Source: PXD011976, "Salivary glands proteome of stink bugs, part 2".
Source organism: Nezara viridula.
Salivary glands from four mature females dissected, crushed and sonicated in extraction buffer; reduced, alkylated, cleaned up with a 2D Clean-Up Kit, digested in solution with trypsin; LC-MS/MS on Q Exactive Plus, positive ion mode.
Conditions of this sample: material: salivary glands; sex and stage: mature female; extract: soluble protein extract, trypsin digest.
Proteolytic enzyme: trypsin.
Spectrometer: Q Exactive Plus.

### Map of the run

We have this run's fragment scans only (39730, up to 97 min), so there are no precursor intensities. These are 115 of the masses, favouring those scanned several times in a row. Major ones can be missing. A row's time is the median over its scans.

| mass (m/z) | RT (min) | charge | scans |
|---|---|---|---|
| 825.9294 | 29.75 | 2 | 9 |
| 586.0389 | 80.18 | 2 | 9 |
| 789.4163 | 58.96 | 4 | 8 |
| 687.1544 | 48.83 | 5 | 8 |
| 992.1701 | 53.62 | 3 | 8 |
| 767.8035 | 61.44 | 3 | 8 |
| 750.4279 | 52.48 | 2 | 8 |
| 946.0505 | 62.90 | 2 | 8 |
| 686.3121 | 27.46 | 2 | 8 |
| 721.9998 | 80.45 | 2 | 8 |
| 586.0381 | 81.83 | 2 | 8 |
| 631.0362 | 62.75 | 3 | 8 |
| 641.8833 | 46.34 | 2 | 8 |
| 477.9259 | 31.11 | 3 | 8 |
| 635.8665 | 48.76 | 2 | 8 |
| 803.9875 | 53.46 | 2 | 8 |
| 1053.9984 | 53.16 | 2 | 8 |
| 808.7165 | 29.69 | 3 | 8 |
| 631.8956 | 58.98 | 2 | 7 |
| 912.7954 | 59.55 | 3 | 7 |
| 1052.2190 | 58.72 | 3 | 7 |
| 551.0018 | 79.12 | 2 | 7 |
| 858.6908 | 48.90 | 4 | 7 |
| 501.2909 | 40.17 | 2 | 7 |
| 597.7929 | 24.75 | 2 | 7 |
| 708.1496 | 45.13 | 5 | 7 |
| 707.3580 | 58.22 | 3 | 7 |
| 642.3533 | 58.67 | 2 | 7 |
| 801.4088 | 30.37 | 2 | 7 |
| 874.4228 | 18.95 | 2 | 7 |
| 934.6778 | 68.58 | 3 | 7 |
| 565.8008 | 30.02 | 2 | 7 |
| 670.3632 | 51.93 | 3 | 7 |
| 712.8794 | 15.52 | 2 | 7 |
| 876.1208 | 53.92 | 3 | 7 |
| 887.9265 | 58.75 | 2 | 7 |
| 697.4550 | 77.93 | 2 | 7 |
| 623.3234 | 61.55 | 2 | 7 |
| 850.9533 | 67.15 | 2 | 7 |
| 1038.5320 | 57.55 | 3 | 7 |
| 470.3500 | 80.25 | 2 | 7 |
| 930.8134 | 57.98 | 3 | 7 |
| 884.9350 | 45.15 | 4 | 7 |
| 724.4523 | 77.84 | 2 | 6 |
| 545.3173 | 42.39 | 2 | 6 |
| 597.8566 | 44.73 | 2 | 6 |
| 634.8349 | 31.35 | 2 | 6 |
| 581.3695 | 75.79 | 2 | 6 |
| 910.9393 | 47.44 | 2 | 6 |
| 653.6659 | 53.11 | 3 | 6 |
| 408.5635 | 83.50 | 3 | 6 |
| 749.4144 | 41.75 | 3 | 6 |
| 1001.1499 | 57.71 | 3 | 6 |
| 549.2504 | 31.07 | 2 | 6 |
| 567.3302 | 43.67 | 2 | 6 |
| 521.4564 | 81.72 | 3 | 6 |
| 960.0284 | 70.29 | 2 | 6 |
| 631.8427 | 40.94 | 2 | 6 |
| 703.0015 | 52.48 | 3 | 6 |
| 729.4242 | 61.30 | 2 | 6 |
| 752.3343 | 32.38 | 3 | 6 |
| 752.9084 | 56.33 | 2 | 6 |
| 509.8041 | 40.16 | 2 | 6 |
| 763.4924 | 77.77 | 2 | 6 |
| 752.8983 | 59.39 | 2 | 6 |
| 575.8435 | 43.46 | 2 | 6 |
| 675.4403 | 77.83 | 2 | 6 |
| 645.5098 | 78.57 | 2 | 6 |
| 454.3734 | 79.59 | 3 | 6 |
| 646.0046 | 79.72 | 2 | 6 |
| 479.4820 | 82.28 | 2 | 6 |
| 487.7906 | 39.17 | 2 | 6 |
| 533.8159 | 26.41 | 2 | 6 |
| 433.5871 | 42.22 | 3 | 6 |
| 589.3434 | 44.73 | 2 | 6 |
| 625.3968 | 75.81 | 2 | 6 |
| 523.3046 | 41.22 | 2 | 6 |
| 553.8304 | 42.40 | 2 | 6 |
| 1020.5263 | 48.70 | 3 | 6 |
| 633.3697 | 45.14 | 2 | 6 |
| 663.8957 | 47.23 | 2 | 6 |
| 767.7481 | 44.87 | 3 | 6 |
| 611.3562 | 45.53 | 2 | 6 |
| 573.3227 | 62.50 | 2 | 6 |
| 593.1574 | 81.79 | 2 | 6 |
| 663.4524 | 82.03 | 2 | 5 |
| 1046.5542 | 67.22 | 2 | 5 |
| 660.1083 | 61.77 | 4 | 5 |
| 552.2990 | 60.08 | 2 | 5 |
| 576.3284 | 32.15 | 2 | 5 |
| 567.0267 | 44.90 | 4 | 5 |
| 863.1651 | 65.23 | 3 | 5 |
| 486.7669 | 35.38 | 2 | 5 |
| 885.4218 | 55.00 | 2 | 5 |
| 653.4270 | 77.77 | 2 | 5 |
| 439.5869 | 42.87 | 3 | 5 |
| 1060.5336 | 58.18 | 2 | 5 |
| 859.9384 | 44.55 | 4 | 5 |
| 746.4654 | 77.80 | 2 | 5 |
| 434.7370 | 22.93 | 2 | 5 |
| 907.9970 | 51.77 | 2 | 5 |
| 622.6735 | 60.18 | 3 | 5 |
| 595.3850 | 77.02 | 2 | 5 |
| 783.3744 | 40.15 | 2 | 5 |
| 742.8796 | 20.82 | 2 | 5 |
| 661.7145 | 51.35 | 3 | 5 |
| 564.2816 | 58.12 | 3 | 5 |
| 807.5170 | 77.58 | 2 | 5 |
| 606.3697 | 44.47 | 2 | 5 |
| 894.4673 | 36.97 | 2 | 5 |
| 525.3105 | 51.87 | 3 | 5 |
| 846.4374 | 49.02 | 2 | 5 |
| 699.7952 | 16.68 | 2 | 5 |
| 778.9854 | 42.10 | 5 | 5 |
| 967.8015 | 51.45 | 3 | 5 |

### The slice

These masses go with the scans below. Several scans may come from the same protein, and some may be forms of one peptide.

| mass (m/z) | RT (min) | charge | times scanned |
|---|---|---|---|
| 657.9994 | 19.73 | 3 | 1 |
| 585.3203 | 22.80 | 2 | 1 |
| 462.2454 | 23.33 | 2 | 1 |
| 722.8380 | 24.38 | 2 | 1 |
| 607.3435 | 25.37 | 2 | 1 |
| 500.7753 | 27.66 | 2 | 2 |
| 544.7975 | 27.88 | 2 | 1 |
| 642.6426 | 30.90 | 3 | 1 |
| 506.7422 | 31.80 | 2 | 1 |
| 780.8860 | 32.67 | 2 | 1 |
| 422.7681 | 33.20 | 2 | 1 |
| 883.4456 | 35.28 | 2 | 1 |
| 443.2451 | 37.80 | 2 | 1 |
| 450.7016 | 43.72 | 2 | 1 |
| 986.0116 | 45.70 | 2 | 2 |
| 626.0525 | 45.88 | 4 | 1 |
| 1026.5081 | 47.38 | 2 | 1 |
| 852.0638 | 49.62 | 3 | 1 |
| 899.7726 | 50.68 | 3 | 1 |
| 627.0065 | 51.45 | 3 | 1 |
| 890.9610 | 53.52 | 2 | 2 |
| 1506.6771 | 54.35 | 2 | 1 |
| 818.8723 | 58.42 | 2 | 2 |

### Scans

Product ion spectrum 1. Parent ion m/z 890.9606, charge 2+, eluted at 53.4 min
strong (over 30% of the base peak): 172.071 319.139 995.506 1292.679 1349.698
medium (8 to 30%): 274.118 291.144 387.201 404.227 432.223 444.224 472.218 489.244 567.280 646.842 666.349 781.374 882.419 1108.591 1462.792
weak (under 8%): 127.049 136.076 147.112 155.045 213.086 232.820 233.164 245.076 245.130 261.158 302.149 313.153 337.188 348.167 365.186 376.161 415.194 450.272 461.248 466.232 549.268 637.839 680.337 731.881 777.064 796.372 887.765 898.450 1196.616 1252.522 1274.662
Ranked matches:
* GNFLGPSILTDVTTSMK, 0.99
Protein: Probable methylmalonate-semialdehyde/malonate-semialdehyde dehydrogenase [acylating], mitochondrial (NEZAVI_LOCUS867, A0A9P0H1Z5)
Fragment assignments: {"147.112": "y1", "155.045": "b2-NH3", "172.071": "b2", "233.164": "int FL-CO", "261.158": "int FL", "291.144": "a3", "319.139": "b3", "365.186": "y3", "404.227": "a4", "415.194": "b4-NH3", "432.223": "b4", "461.248": "a5", "466.232": "y4", "472.218": "b5-NH3", "489.244": "b5", "549.268": "y5-H2O", "567.280": "y5", "637.839": "y12-H2O^2+", "646.842": "y12^2+", "666.349": "y6", "781.374": "y7", "882.419": "y8", "995.506": "y9", "1108.591": "y10", "1274.662": "y12-H2O", "1292.679": "y12", "1349.698": "y13", "1462.792": "y14"}

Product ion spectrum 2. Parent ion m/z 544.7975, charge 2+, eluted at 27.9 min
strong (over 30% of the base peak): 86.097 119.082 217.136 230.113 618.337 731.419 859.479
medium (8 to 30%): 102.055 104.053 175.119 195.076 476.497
Ranked matches:
* TQQIGC[Carbamidomethyl]LLR, 0.99
Protein: AP-2 complex subunit alpha (NEZAVI_LOCUS3715, A0A9P0EAN5)
Fragment assignments: {"86.097": "Imm-L/I", "175.119": "y1", "230.113": "b2", "618.337": "y5", "731.419": "y6", "859.479": "y7"}

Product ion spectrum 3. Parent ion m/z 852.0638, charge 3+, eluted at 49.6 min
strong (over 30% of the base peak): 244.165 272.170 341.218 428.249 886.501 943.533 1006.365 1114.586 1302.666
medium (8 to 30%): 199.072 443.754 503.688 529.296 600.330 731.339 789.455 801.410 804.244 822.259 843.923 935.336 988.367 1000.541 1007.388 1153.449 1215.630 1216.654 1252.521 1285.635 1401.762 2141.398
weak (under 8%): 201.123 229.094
Ranked matches: unknown

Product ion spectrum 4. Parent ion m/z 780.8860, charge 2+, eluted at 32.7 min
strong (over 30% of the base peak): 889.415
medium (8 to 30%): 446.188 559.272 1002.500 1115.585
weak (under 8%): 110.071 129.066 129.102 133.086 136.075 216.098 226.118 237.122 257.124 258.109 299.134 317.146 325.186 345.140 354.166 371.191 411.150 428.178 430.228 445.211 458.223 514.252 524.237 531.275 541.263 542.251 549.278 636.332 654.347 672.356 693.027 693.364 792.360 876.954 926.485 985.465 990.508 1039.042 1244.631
Ranked matches:
* TSQEIIPGGEWTSR, 0.90
Protein: AP-2 complex subunit alpha (NEZAVI_LOCUS3715, A0A9P0EAN5)
Fragment assignments: {"216.098": "int SQ", "258.109": "int QE", "299.134": "b3-H2O", "317.146": "b3", "325.186": "int IPGG", "345.140": "int SQE", "371.191": "int QEI", "428.178": "b4-H2O", "445.211": "y8^2+", "446.188": "b4", "458.223": "int SQEI", "531.275": "a5", "541.263": "b5-H2O", "542.251": "b5-NH3", "549.278": "y4", "559.272": "b5", "654.347": "b6-H2O", "672.356": "b6", "792.360": "y7", "889.415": "y8", "985.465": "y9-NH3", "1002.500": "y9", "1115.585": "y10", "1244.631": "y11"}

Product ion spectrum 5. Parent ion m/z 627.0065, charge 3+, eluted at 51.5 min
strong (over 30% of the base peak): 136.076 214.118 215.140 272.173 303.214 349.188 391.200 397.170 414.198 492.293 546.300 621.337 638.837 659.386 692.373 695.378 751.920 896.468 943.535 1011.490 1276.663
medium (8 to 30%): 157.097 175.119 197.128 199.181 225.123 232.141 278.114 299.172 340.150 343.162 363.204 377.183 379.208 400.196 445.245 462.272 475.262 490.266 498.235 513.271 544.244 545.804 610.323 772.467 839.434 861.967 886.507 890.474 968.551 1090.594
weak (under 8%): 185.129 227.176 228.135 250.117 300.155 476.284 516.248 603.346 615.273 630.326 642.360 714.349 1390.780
Ranked matches:
* VGGYILGEFGNLIAGDKR, 0.99
Protein: AP-2 complex subunit alpha (NEZAVI_LOCUS3715, A0A9P0EAN5)
Fragment assignments: {"136.076": "Imm-Y", "157.097": "b2", "175.119": "y1", "185.129": "int IA", "199.181": "int IL-CO", "214.118": "b3", "227.176": "int IL", "228.135": "int NL", "278.114": "int GGY", "300.155": "int LGE", "303.214": "y2", "349.188": "a4", "377.183": "b4", "391.200": "int GGYI", "462.272": "a5", "475.262": "y4", "490.266": "b5", "545.804": "y10^2+", "546.300": "y5", "603.346": "b6", "610.323": "y11^2+", "621.337": "parent-NH3^3+", "630.326": "y12-NH3^2+", "638.837": "y12^2+", "642.360": "b7-H2O", "659.386": "y6", "695.378": "y13^2+", "751.920": "y14^2+", "772.467": "y7", "861.967": "y16^2+", "886.507": "y8", "890.474": "y17^2+", "943.535": "y9", "1090.594": "y10", "1276.663": "y12"}

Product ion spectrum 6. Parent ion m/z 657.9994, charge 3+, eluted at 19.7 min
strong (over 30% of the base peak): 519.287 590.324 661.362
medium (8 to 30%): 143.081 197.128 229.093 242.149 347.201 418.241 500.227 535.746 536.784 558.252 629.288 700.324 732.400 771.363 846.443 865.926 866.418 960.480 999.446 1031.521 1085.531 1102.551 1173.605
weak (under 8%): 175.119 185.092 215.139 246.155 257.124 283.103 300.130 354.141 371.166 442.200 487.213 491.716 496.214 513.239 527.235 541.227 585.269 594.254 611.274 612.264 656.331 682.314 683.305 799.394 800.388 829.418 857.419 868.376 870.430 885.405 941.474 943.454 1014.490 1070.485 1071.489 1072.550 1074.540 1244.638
Ranked matches: no reliable match

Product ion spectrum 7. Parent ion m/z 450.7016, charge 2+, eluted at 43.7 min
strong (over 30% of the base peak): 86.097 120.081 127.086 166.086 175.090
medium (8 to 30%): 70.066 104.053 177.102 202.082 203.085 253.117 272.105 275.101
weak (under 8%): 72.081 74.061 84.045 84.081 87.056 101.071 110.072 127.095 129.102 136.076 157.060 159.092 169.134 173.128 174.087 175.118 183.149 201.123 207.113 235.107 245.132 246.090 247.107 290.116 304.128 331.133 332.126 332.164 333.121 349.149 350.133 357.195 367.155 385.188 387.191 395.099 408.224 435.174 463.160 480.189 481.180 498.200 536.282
Ranked matches:
* AMSIMNSF, 0.99
Protein: Core Histone H2A/H2B/H3 domain-containing protein (NEZAVI_LOCUS307, A0A9P0E2D2)
Fragment assignments: {"86.097": "Imm-L/I", "87.056": "Imm-N", "104.053": "Imm-M", "120.081": "Imm-F", "166.086": "y1", "173.128": "int SI-CO", "174.087": "int NS-CO", "175.090": "a2", "201.123": "int SI", "202.082": "int NS", "203.085": "b2", "235.107": "y2-H2O", "245.132": "int IM", "246.090": "int MN", "253.117": "y2", "272.105": "b3-H2O", "290.116": "b3", "332.164": "int MSI", "333.121": "int MNS", "349.149": "y3-H2O", "350.133": "y3-NH3", "367.155": "y3", "385.188": "b4-H2O", "480.189": "y4-H2O", "498.200": "y4"}

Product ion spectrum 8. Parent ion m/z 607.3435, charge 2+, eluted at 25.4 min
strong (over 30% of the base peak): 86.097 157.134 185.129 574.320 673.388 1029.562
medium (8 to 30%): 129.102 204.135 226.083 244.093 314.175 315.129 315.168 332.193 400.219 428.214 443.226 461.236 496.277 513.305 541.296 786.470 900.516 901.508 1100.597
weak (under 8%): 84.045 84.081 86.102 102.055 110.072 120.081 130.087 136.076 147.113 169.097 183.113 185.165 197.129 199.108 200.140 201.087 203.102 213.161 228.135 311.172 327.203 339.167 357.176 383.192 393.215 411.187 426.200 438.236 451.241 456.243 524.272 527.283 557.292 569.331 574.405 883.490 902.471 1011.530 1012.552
Ranked matches:
* IAENIVLEQGK, 0.99
Protein: Probable methylmalonate-semialdehyde/malonate-semialdehyde dehydrogenase [acylating], mitochondrial (NEZAVI_LOCUS867, A0A9P0H1Z5)
Fragment assignments: {"84.045": "Imm-E-H2O", "84.081": "Imm-K-NH3", "86.097": "Imm-L/I", "102.055": "Imm-E", "129.102": "y1-H2O", "130.087": "y1-NH3", "147.113": "y1", "157.134": "a2", "185.129": "b2", "185.165": "int IV-CO", "200.140": "int NI-CO", "201.087": "int AE", "204.135": "y2", "213.161": "int IV", "226.083": "int EN-H2O", "228.135": "int NI", "244.093": "int EN", "314.175": "b3", "315.129": "int AEN", "315.168": "y3-NH3", "327.203": "int NIV", "332.193": "y3", "339.167": "int ENI-H2O", "357.176": "int ENI", "400.219": "a4", "411.187": "b4-NH3", "428.214": "b4", "443.226": "y4-H2O", "456.243": "int ENIV", "461.236": "y4", "513.305": "a5", "524.272": "b5-NH3", "541.296": "b5", "557.292": "y5-NH3", "574.320": "y5", "673.388": "y6", "786.470": "y7", "883.490": "y8-NH3", "900.516": "y8", "1029.562": "y9", "1100.597": "y10"}

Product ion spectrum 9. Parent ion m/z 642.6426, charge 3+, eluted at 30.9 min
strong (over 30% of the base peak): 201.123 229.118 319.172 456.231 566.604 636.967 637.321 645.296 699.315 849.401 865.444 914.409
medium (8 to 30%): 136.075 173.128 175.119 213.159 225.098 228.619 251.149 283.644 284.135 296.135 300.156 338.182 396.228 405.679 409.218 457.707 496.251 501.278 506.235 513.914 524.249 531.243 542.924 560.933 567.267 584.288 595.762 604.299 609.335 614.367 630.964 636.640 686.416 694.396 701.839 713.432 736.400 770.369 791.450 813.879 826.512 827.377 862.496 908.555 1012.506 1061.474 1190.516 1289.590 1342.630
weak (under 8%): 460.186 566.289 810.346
Ranked matches:
* DLASHIVEFSQDQHGSR, 0.99
Protein: PUM-HD domain-containing protein (NEZAVI_LOCUS11930, A0A9P0HIR3)
Fragment assignments: {"175.119": "y1", "201.123": "a2", "213.159": "int IV", "225.098": "int SH", "228.619": "y4^2+", "229.118": "b2", "251.149": "int HI", "283.644": "y5-H2O^2+", "284.135": "y5-NH3^2+", "296.135": "int ASH", "300.156": "b3", "319.172": "y3", "338.182": "int SHI", "405.679": "y7-NH3^2+", "409.218": "int LASH", "456.231": "y4", "457.707": "y8^2+", "496.251": "a5", "506.235": "b5-H2O", "524.249": "b5", "531.243": "y9^2+", "542.924": "y14^3+", "566.604": "y15^3+", "567.267": "y5-NH3", "584.288": "y5", "595.762": "y10^2+", "604.299": "y16^3+", "636.640": "parent-H2O^3+", "636.967": "parent-NH3^3+", "645.296": "y11^2+", "699.315": "y6", "701.839": "y12^2+", "736.400": "b7", "770.369": "y13^2+", "810.346": "y7-NH3", "813.879": "y14^2+", "827.377": "y7", "849.401": "y15^2+", "865.444": "b8", "914.409": "y8", "1012.506": "b9", "1061.474": "y9", "1190.516": "y10", "1289.590": "y11", "1342.630": "b12"}

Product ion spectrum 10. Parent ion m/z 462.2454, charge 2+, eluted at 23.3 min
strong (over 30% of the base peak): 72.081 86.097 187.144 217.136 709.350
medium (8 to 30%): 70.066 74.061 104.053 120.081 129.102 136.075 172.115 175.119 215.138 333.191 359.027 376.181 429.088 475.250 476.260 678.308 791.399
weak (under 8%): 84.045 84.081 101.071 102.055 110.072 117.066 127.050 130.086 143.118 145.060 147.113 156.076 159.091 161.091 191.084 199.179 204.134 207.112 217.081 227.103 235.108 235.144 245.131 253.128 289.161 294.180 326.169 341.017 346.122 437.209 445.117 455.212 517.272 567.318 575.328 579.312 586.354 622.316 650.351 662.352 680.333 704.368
Ranked matches:
* TISFVGGDK, 0.99
Protein: Probable methylmalonate-semialdehyde/malonate-semialdehyde dehydrogenase [acylating], mitochondrial (NEZAVI_LOCUS867, A0A9P0H1Z5)
Fragment assignments: {"72.081": "Imm-V", "74.061": "a1", "84.081": "Imm-K-NH3", "86.097": "Imm-L/I", "120.081": "Imm-F", "129.102": "y1-H2O", "130.086": "y1-NH3", "147.113": "y1", "187.144": "a2", "207.112": "int SF-CO", "215.138": "b2", "235.108": "int SF", "376.181": "y4", "475.250": "y5", "622.316": "y6", "662.352": "b7", "709.350": "y7"}

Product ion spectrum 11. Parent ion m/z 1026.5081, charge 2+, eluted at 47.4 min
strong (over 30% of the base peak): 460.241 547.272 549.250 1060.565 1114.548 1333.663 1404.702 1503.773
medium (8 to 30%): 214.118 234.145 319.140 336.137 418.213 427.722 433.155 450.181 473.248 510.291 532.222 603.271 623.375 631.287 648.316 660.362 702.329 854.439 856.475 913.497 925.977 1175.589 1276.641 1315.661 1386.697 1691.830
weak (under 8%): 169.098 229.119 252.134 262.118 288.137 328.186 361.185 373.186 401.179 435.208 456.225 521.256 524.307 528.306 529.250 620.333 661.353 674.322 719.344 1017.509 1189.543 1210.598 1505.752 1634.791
Ranked matches:
* VNFGMVAGTDFGPVISPESK, 0.98
Protein: Probable methylmalonate-semialdehyde/malonate-semialdehyde dehydrogenase [acylating], mitochondrial (NEZAVI_LOCUS867, A0A9P0H1Z5)
Fragment assignments: {"214.118": "b2", "234.145": "y2", "262.118": "int NF", "288.137": "int GMV", "319.140": "int NFG", "336.137": "int FGM", "361.185": "b3", "401.179": "b4-NH3", "418.213": "b4", "435.208": "int FGMV", "450.181": "int NFGM", "460.241": "y4", "521.256": "a5", "532.222": "b5-NH3", "547.272": "y5", "549.250": "b5", "631.287": "b6-NH3", "648.316": "b6", "660.362": "y6", "702.329": "b7-NH3", "719.344": "b7", "856.475": "y8", "913.497": "y9", "1017.509": "parent-H2O^2+", "1060.565": "y10", "1175.589": "y11", "1276.641": "y12", "1315.661": "y13-H2O", "1333.663": "y13", "1386.697": "y14-H2O", "1404.702": "y14", "1503.773": "y15", "1505.752": "b15", "1634.791": "y16", "1691.830": "y17"}

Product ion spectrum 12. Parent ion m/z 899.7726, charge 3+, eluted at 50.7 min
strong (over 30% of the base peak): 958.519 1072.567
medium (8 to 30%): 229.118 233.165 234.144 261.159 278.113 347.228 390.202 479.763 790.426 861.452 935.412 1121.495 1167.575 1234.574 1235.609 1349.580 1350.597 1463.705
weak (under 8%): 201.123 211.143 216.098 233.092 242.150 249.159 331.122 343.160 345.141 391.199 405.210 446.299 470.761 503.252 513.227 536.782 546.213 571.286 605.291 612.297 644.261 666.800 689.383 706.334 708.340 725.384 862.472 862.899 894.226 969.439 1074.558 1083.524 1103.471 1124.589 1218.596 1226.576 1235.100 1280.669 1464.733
Ranked matches:
* FIESQTNDWIDLYNPATNEVISK, 0.99
Protein: Probable methylmalonate-semialdehyde/malonate-semialdehyde dehydrogenase [acylating], mitochondrial (NEZAVI_LOCUS867, A0A9P0H1Z5)
Fragment assignments: {"201.123": "int IS", "216.098": "int SQ", "229.118": "int ID", "233.165": "a2", "234.144": "y2", "261.159": "b2", "278.113": "int YN", "331.122": "int TND", "343.160": "int NEV", "345.141": "int ESQ", "347.228": "y3", "390.202": "b3", "391.199": "int LYN", "446.299": "y4", "470.761": "y9-H2O^2+", "479.763": "y9^2+", "513.227": "int PATNE", "536.782": "y10^2+", "605.291": "b5", "612.297": "int PATNEV", "689.383": "y6", "706.334": "b6", "790.426": "y7", "861.452": "y8", "935.412": "b8", "958.519": "y9", "1072.567": "y10", "1103.471": "b9-H2O", "1121.495": "b9", "1218.596": "y11-NH3", "1234.574": "b10", "1235.609": "y11", "1349.580": "b11"}

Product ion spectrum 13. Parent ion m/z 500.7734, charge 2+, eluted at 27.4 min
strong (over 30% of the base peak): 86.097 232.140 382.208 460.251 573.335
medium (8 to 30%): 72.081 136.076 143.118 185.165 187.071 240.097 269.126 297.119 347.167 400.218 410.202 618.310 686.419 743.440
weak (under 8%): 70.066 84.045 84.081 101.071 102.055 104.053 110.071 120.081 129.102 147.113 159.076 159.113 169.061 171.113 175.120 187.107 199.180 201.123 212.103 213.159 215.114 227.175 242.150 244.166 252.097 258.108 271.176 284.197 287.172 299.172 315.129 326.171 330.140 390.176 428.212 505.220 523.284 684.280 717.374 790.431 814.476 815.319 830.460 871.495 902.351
Ranked matches:
* EGAGILLDGR, 0.99
Protein: Probable methylmalonate-semialdehyde/malonate-semialdehyde dehydrogenase [acylating], mitochondrial (NEZAVI_LOCUS867, A0A9P0H1Z5)
Fragment assignments: {"84.045": "Imm-E-H2O", "86.097": "Imm-L/I", "102.055": "a1", "143.118": "int GI-CO", "159.076": "a2", "169.061": "b2-H2O", "171.113": "int GI", "175.120": "y1", "187.071": "b2", "199.180": "int IL-CO", "215.114": "y2-NH3", "227.175": "int IL", "232.140": "y2", "240.097": "b3-H2O", "242.150": "int AGI", "258.108": "b3", "284.197": "int GIL", "287.172": "y5^2+", "297.119": "b4-H2O", "299.172": "int GAGI", "315.129": "b4", "330.140": "y3-NH3", "347.167": "y3", "400.218": "a5", "410.202": "b5-H2O", "428.212": "b5", "460.251": "y4", "523.284": "b6-H2O", "573.335": "y5", "686.419": "y6", "743.440": "y7", "814.476": "y8", "871.495": "y9"}

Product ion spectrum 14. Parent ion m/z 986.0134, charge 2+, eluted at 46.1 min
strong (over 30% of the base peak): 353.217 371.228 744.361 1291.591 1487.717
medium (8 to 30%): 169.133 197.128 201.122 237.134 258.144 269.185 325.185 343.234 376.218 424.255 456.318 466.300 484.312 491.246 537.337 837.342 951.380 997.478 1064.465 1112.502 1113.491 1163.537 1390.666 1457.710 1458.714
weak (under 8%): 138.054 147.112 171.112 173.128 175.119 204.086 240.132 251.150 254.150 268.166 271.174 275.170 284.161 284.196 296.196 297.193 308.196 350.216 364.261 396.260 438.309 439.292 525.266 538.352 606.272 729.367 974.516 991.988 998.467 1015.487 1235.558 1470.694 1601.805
Ranked matches: no confident match

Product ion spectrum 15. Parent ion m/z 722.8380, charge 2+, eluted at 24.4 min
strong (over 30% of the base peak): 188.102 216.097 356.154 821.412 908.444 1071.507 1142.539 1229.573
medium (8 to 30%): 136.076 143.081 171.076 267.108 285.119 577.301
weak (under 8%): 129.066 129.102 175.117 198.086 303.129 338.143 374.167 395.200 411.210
Ranked matches:
* NTSAYSPSLEYGR, 0.99
Protein: PUM-HD domain-containing protein (NEZAVI_LOCUS11930, A0A9P0HIR3)
Fragment assignments: {"136.076": "Imm-Y", "175.117": "y1", "188.102": "a2", "198.086": "b2-H2O", "216.097": "b2", "285.119": "b3-H2O", "303.129": "b3", "356.154": "b4-H2O", "374.167": "b4", "395.200": "y3", "411.210": "y7^2+", "821.412": "y7", "908.444": "y8", "1071.507": "y9", "1142.539": "y10", "1229.573": "y11"}

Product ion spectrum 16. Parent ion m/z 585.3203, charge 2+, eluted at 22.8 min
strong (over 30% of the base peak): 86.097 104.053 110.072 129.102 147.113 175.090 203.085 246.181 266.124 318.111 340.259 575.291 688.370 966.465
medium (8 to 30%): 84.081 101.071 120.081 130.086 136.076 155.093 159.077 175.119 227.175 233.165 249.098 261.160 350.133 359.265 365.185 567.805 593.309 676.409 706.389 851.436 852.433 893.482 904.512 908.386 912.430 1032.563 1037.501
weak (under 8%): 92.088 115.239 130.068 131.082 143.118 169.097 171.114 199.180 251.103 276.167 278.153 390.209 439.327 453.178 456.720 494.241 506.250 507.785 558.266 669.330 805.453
Ranked matches:
* HQEVVIVSMK, 0.99
Protein: AP-2 complex subunit alpha (NEZAVI_LOCUS3715, A0A9P0EAN5)
Fragment assignments: {"84.081": "Imm-K-NH3", "86.097": "Imm-L/I", "101.071": "Imm-Q", "104.053": "Imm-M", "110.072": "Imm-H", "129.102": "y1-H2O", "130.086": "y1-NH3", "147.113": "y1", "249.098": "b2-NH3", "266.124": "b2", "278.153": "y2", "365.185": "y3", "494.241": "b4", "507.785": "y9-H2O^2+", "575.291": "b5-H2O", "593.309": "b5", "676.409": "y6", "688.370": "b6-H2O", "706.389": "b6", "805.453": "b7", "904.512": "y8", "1032.563": "y9"}
Probable second peptide in the scan: MADYLNATNR, 2+, precursor 584.77. Ions: y1 175.119, b2 203.085, b3 318.111, y3 390.209, y7 851.436, y8 966.465, y9 1037.501

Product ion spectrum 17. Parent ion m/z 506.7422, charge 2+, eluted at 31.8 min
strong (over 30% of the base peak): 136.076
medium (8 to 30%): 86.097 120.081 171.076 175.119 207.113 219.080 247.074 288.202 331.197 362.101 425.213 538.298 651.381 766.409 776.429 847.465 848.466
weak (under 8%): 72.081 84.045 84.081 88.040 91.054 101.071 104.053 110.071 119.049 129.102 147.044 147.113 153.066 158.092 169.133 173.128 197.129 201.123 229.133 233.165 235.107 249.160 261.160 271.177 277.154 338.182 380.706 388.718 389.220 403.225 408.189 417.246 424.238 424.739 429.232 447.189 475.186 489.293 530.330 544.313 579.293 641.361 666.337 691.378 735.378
Ranked matches:
* DMDIISYR, 0.99
Protein: Probable methylmalonate-semialdehyde/malonate-semialdehyde dehydrogenase [acylating], mitochondrial (NEZAVI_LOCUS867, A0A9P0H1Z5)
Fragment assignments: {"86.097": "Imm-L/I", "88.040": "a1", "104.053": "Imm-M", "136.076": "Imm-Y", "158.092": "y1-NH3", "173.128": "int IS-CO", "175.119": "y1", "201.123": "int IS", "219.080": "a2", "247.074": "b2", "338.182": "y2", "362.101": "b3", "408.189": "y3-NH3", "425.213": "y3", "429.232": "int DIIS", "447.189": "a4", "475.186": "b4", "538.298": "y4", "651.381": "y5", "766.409": "y6"}

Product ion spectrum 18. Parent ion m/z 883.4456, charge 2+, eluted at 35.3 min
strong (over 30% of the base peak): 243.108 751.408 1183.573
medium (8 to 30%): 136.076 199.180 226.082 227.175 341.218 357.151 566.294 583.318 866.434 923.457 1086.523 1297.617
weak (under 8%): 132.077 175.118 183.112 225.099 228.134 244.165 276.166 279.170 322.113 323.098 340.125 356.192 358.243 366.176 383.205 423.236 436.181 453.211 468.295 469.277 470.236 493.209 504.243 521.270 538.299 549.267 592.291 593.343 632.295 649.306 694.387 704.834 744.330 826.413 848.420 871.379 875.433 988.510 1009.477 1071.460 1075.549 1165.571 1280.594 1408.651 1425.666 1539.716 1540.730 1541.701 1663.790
Ranked matches:
* IINQNPYGN[Deamidated]GTGLFTR, 0.99
Protein: Probable methylmalonate-semialdehyde/malonate-semialdehyde dehydrogenase [acylating], mitochondrial (NEZAVI_LOCUS867, A0A9P0H1Z5)
Fragment assignments: {"136.076": "Imm-Y", "175.118": "y1", "199.180": "a2", "227.175": "b2", "228.134": "int IN", "243.108": "int NQ", "276.166": "y2", "341.218": "b3", "356.192": "int INQ", "357.151": "int NQN", "423.236": "y3", "469.277": "b4", "470.236": "int INQN", "566.294": "b5-NH3", "583.318": "b5", "592.291": "y11^2+", "593.343": "y5", "649.306": "y12^2+", "694.387": "y6", "704.834": "y13-NH3^2+", "751.408": "y7", "826.413": "b7-NH3", "848.420": "y8-H2O", "866.434": "y8", "923.457": "y9", "1086.523": "y10", "1165.571": "y11-H2O", "1183.573": "y11", "1280.594": "y12-NH3", "1297.617": "y12", "1408.651": "y13-NH3", "1425.666": "y13", "1539.716": "y14", "1540.730": "y14 iso1"}

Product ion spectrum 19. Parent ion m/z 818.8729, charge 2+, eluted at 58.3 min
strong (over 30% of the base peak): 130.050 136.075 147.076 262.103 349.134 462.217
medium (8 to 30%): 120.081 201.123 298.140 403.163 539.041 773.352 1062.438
Ranked matches:
* ESVSQEIC[Carbamidomethyl]ELLSDQ, 0.90
Protein: AP-2 complex subunit alpha (NEZAVI_LOCUS3715, A0A9P0EAN5)
Fragment assignments: {"130.050": "y1-NH3", "147.076": "y1", "201.123": "int LS", "262.103": "y2", "298.140": "b3-H2O", "349.134": "y3", "403.163": "int EIC[Carbamidomethyl]", "462.217": "y4", "1062.438": "b9"}

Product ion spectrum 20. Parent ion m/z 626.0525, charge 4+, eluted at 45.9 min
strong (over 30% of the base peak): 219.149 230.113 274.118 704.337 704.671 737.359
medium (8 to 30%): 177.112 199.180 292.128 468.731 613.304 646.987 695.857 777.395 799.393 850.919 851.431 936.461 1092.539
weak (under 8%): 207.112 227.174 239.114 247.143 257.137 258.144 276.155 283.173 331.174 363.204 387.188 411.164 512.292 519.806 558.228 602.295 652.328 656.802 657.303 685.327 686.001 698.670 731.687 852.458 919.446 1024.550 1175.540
Ranked matches:
* GSFVGDTHFYGLQGVHFFTQEK, 0.99
Protein: Probable methylmalonate-semialdehyde/malonate-semialdehyde dehydrogenase [acylating], mitochondrial (NEZAVI_LOCUS867, A0A9P0H1Z5)
Fragment assignments: {"219.149": "int FV-CO", "230.113": "int TQ", "239.114": "int TH", "247.143": "int FV", "258.144": "y2-H2O", "274.118": "b3-H2O", "276.155": "y2", "292.128": "b3", "387.188": "y3-NH3", "411.164": "int GDTH", "468.731": "y7^2+", "602.295": "y10-NH3^2+", "613.304": "y15^3+", "646.987": "y16^3+", "652.328": "y5", "685.327": "y17^3+", "695.857": "y12^2+", "704.337": "y18^3+", "704.671": "y18^3+ iso1", "737.359": "y19^3+", "777.395": "y13^2+", "799.393": "y6", "850.919": "y14^2+", "919.446": "y15^2+", "936.461": "y7", "1092.539": "y9"}

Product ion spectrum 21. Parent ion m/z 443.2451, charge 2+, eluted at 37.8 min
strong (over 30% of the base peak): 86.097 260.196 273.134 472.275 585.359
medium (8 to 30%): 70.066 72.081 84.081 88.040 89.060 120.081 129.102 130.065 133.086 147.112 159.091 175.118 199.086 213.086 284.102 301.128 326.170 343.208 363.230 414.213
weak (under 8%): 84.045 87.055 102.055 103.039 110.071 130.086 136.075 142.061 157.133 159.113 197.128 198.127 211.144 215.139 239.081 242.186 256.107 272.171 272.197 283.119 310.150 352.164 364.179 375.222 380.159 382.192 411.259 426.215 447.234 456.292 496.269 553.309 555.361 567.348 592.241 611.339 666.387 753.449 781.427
Ranked matches:
* NWLPDLK, 0.99
Protein: Probable methylmalonate-semialdehyde/malonate-semialdehyde dehydrogenase [acylating], mitochondrial (NEZAVI_LOCUS867, A0A9P0H1Z5)
Fragment assignments: {"70.066": "Imm-P", "84.081": "Imm-K-NH3", "86.097": "Imm-L/I", "87.055": "a1", "88.040": "Imm-D", "129.102": "y1-H2O", "130.086": "y1-NH3", "147.112": "y1", "159.091": "Imm-W", "211.144": "int LP", "213.086": "int PD", "242.186": "y2-H2O", "260.196": "y2", "273.134": "a2", "283.119": "b2-H2O", "284.102": "b2-NH3", "301.128": "b2", "326.170": "int LPD", "375.222": "y3", "414.213": "b3", "472.275": "y4", "567.348": "y5-H2O", "585.359": "y5"}

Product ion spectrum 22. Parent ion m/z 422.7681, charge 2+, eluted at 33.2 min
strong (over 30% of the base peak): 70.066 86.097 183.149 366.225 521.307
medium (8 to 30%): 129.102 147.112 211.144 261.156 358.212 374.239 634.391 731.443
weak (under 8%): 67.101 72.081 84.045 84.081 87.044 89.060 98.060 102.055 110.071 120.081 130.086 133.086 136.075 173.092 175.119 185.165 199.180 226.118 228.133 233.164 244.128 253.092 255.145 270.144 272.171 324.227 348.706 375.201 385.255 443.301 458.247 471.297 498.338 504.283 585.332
Ranked matches:
* LPIFINK, 0.98
Protein: AP-2 complex subunit alpha (NEZAVI_LOCUS3715, A0A9P0EAN5)
Fragment assignments: {"70.066": "Imm-P", "84.081": "Imm-K-NH3", "86.097": "Imm-L/I", "120.081": "Imm-F", "129.102": "y1-H2O", "130.086": "y1-NH3", "147.112": "y1", "183.149": "a2", "211.144": "b2", "228.133": "int IN", "244.128": "y2-NH3", "261.156": "y2", "324.227": "b3", "358.212": "int PIF", "366.225": "y6^2+", "374.239": "y3", "375.201": "int FIN", "443.301": "a4", "471.297": "b4", "504.283": "y4-NH3", "521.307": "y4", "634.391": "y5", "731.443": "y6"}

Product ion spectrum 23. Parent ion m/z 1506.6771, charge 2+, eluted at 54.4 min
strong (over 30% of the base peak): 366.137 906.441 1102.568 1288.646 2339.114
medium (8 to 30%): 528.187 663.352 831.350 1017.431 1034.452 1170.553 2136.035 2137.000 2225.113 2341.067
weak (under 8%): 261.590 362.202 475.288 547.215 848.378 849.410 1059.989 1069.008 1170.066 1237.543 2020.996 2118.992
Ranked matches: unidentified

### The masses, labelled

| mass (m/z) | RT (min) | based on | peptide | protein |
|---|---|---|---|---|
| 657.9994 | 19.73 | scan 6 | unlabelled | - |
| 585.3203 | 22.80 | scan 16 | HQEVVIVSMK | AP-2 complex subunit alpha (A0A9P0EAN5) |
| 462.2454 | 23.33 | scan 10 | TISFVGGDK | Probable methylmalonate-semialdehyde/malonate-semialdehyde dehydrogenase [acylating], mitochondrial (A0A9P0H1Z5) |
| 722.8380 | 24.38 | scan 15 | NTSAYSPSLEYGR | PUM-HD domain-containing protein (A0A9P0HIR3) |
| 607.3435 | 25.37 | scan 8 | IAENIVLEQGK | Probable methylmalonate-semialdehyde/malonate-semialdehyde dehydrogenase [acylating], mitochondrial (A0A9P0H1Z5) |
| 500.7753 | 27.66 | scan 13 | EGAGILLDGR | Probable methylmalonate-semialdehyde/malonate-semialdehyde dehydrogenase [acylating], mitochondrial (A0A9P0H1Z5) |
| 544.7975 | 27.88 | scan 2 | TQQIGC[Carbamidomethyl]LLR | AP-2 complex subunit alpha (A0A9P0EAN5) |
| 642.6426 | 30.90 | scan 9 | DLASHIVEFSQDQHGSR | PUM-HD domain-containing protein (A0A9P0HIR3) |
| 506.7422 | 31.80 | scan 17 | DMDIISYR | Probable methylmalonate-semialdehyde/malonate-semialdehyde dehydrogenase [acylating], mitochondrial (A0A9P0H1Z5) |
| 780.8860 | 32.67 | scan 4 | TSQEIIPGGEWTSR | AP-2 complex subunit alpha (A0A9P0EAN5) |
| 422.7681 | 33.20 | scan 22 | LPIFINK | AP-2 complex subunit alpha (A0A9P0EAN5) |
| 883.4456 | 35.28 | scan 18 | IINQNPYGN[Deamidated]GTGLFTR | Probable methylmalonate-semialdehyde/malonate-semialdehyde dehydrogenase [acylating], mitochondrial (A0A9P0H1Z5) |
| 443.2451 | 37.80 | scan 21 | NWLPDLK | Probable methylmalonate-semialdehyde/malonate-semialdehyde dehydrogenase [acylating], mitochondrial (A0A9P0H1Z5) |
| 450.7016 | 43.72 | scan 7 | AMSIMNSF | Core Histone H2A/H2B/H3 domain-containing protein (A0A9P0E2D2) |
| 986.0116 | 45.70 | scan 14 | unlabelled | - |
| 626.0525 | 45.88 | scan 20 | GSFVGDTHFYGLQGVHFFTQEK | Probable methylmalonate-semialdehyde/malonate-semialdehyde dehydrogenase [acylating], mitochondrial (A0A9P0H1Z5) |
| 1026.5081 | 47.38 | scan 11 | VNFGMVAGTDFGPVISPESK | Probable methylmalonate-semialdehyde/malonate-semialdehyde dehydrogenase [acylating], mitochondrial (A0A9P0H1Z5) |
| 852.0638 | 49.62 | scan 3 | unlabelled | - |
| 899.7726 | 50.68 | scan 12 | FIESQTNDWIDLYNPATNEVISK | Probable methylmalonate-semialdehyde/malonate-semialdehyde dehydrogenase [acylating], mitochondrial (A0A9P0H1Z5) |
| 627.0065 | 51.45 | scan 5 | VGGYILGEFGNLIAGDKR | AP-2 complex subunit alpha (A0A9P0EAN5) |
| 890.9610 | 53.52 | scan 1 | GNFLGPSILTDVTTSMK | Probable methylmalonate-semialdehyde/malonate-semialdehyde dehydrogenase [acylating], mitochondrial (A0A9P0H1Z5) |
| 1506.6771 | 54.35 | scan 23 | unlabelled | - |
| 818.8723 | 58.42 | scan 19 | ESVSQEIC[Carbamidomethyl]ELLSDQ | AP-2 complex subunit alpha (A0A9P0EAN5) |

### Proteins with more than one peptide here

- Scans 1, 8, 10, 11, 12, 13, 17, 18, 20 and 21: 10 peptides of Probable methylmalonate-semialdehyde/malonate-semialdehyde dehydrogenase [acylating], mitochondrial (NEZAVI_LOCUS867, A0A9P0H1Z5). These scans cover residues 38-60, 109-119, 156-163, 246-254, 321-327, 335-354, 367-376, 386-402, 427-442 and 479-500 of its 524 residues.
- Scans 2, 4, 5, 16, 19 and 22: 6 peptides of AP-2 complex subunit alpha (NEZAVI_LOCUS3715, A0A9P0EAN5). These scans cover residues 177-190, 368-377, 498-515, 821-827, 900-908 and 927-940 of its 941 residues.
- Scans 9 and 15: 2 peptides of PUM-HD domain-containing protein (NEZAVI_LOCUS11930, A0A9P0HIR3). These scans cover residues 189-201 and 327-343 of its 667 residues.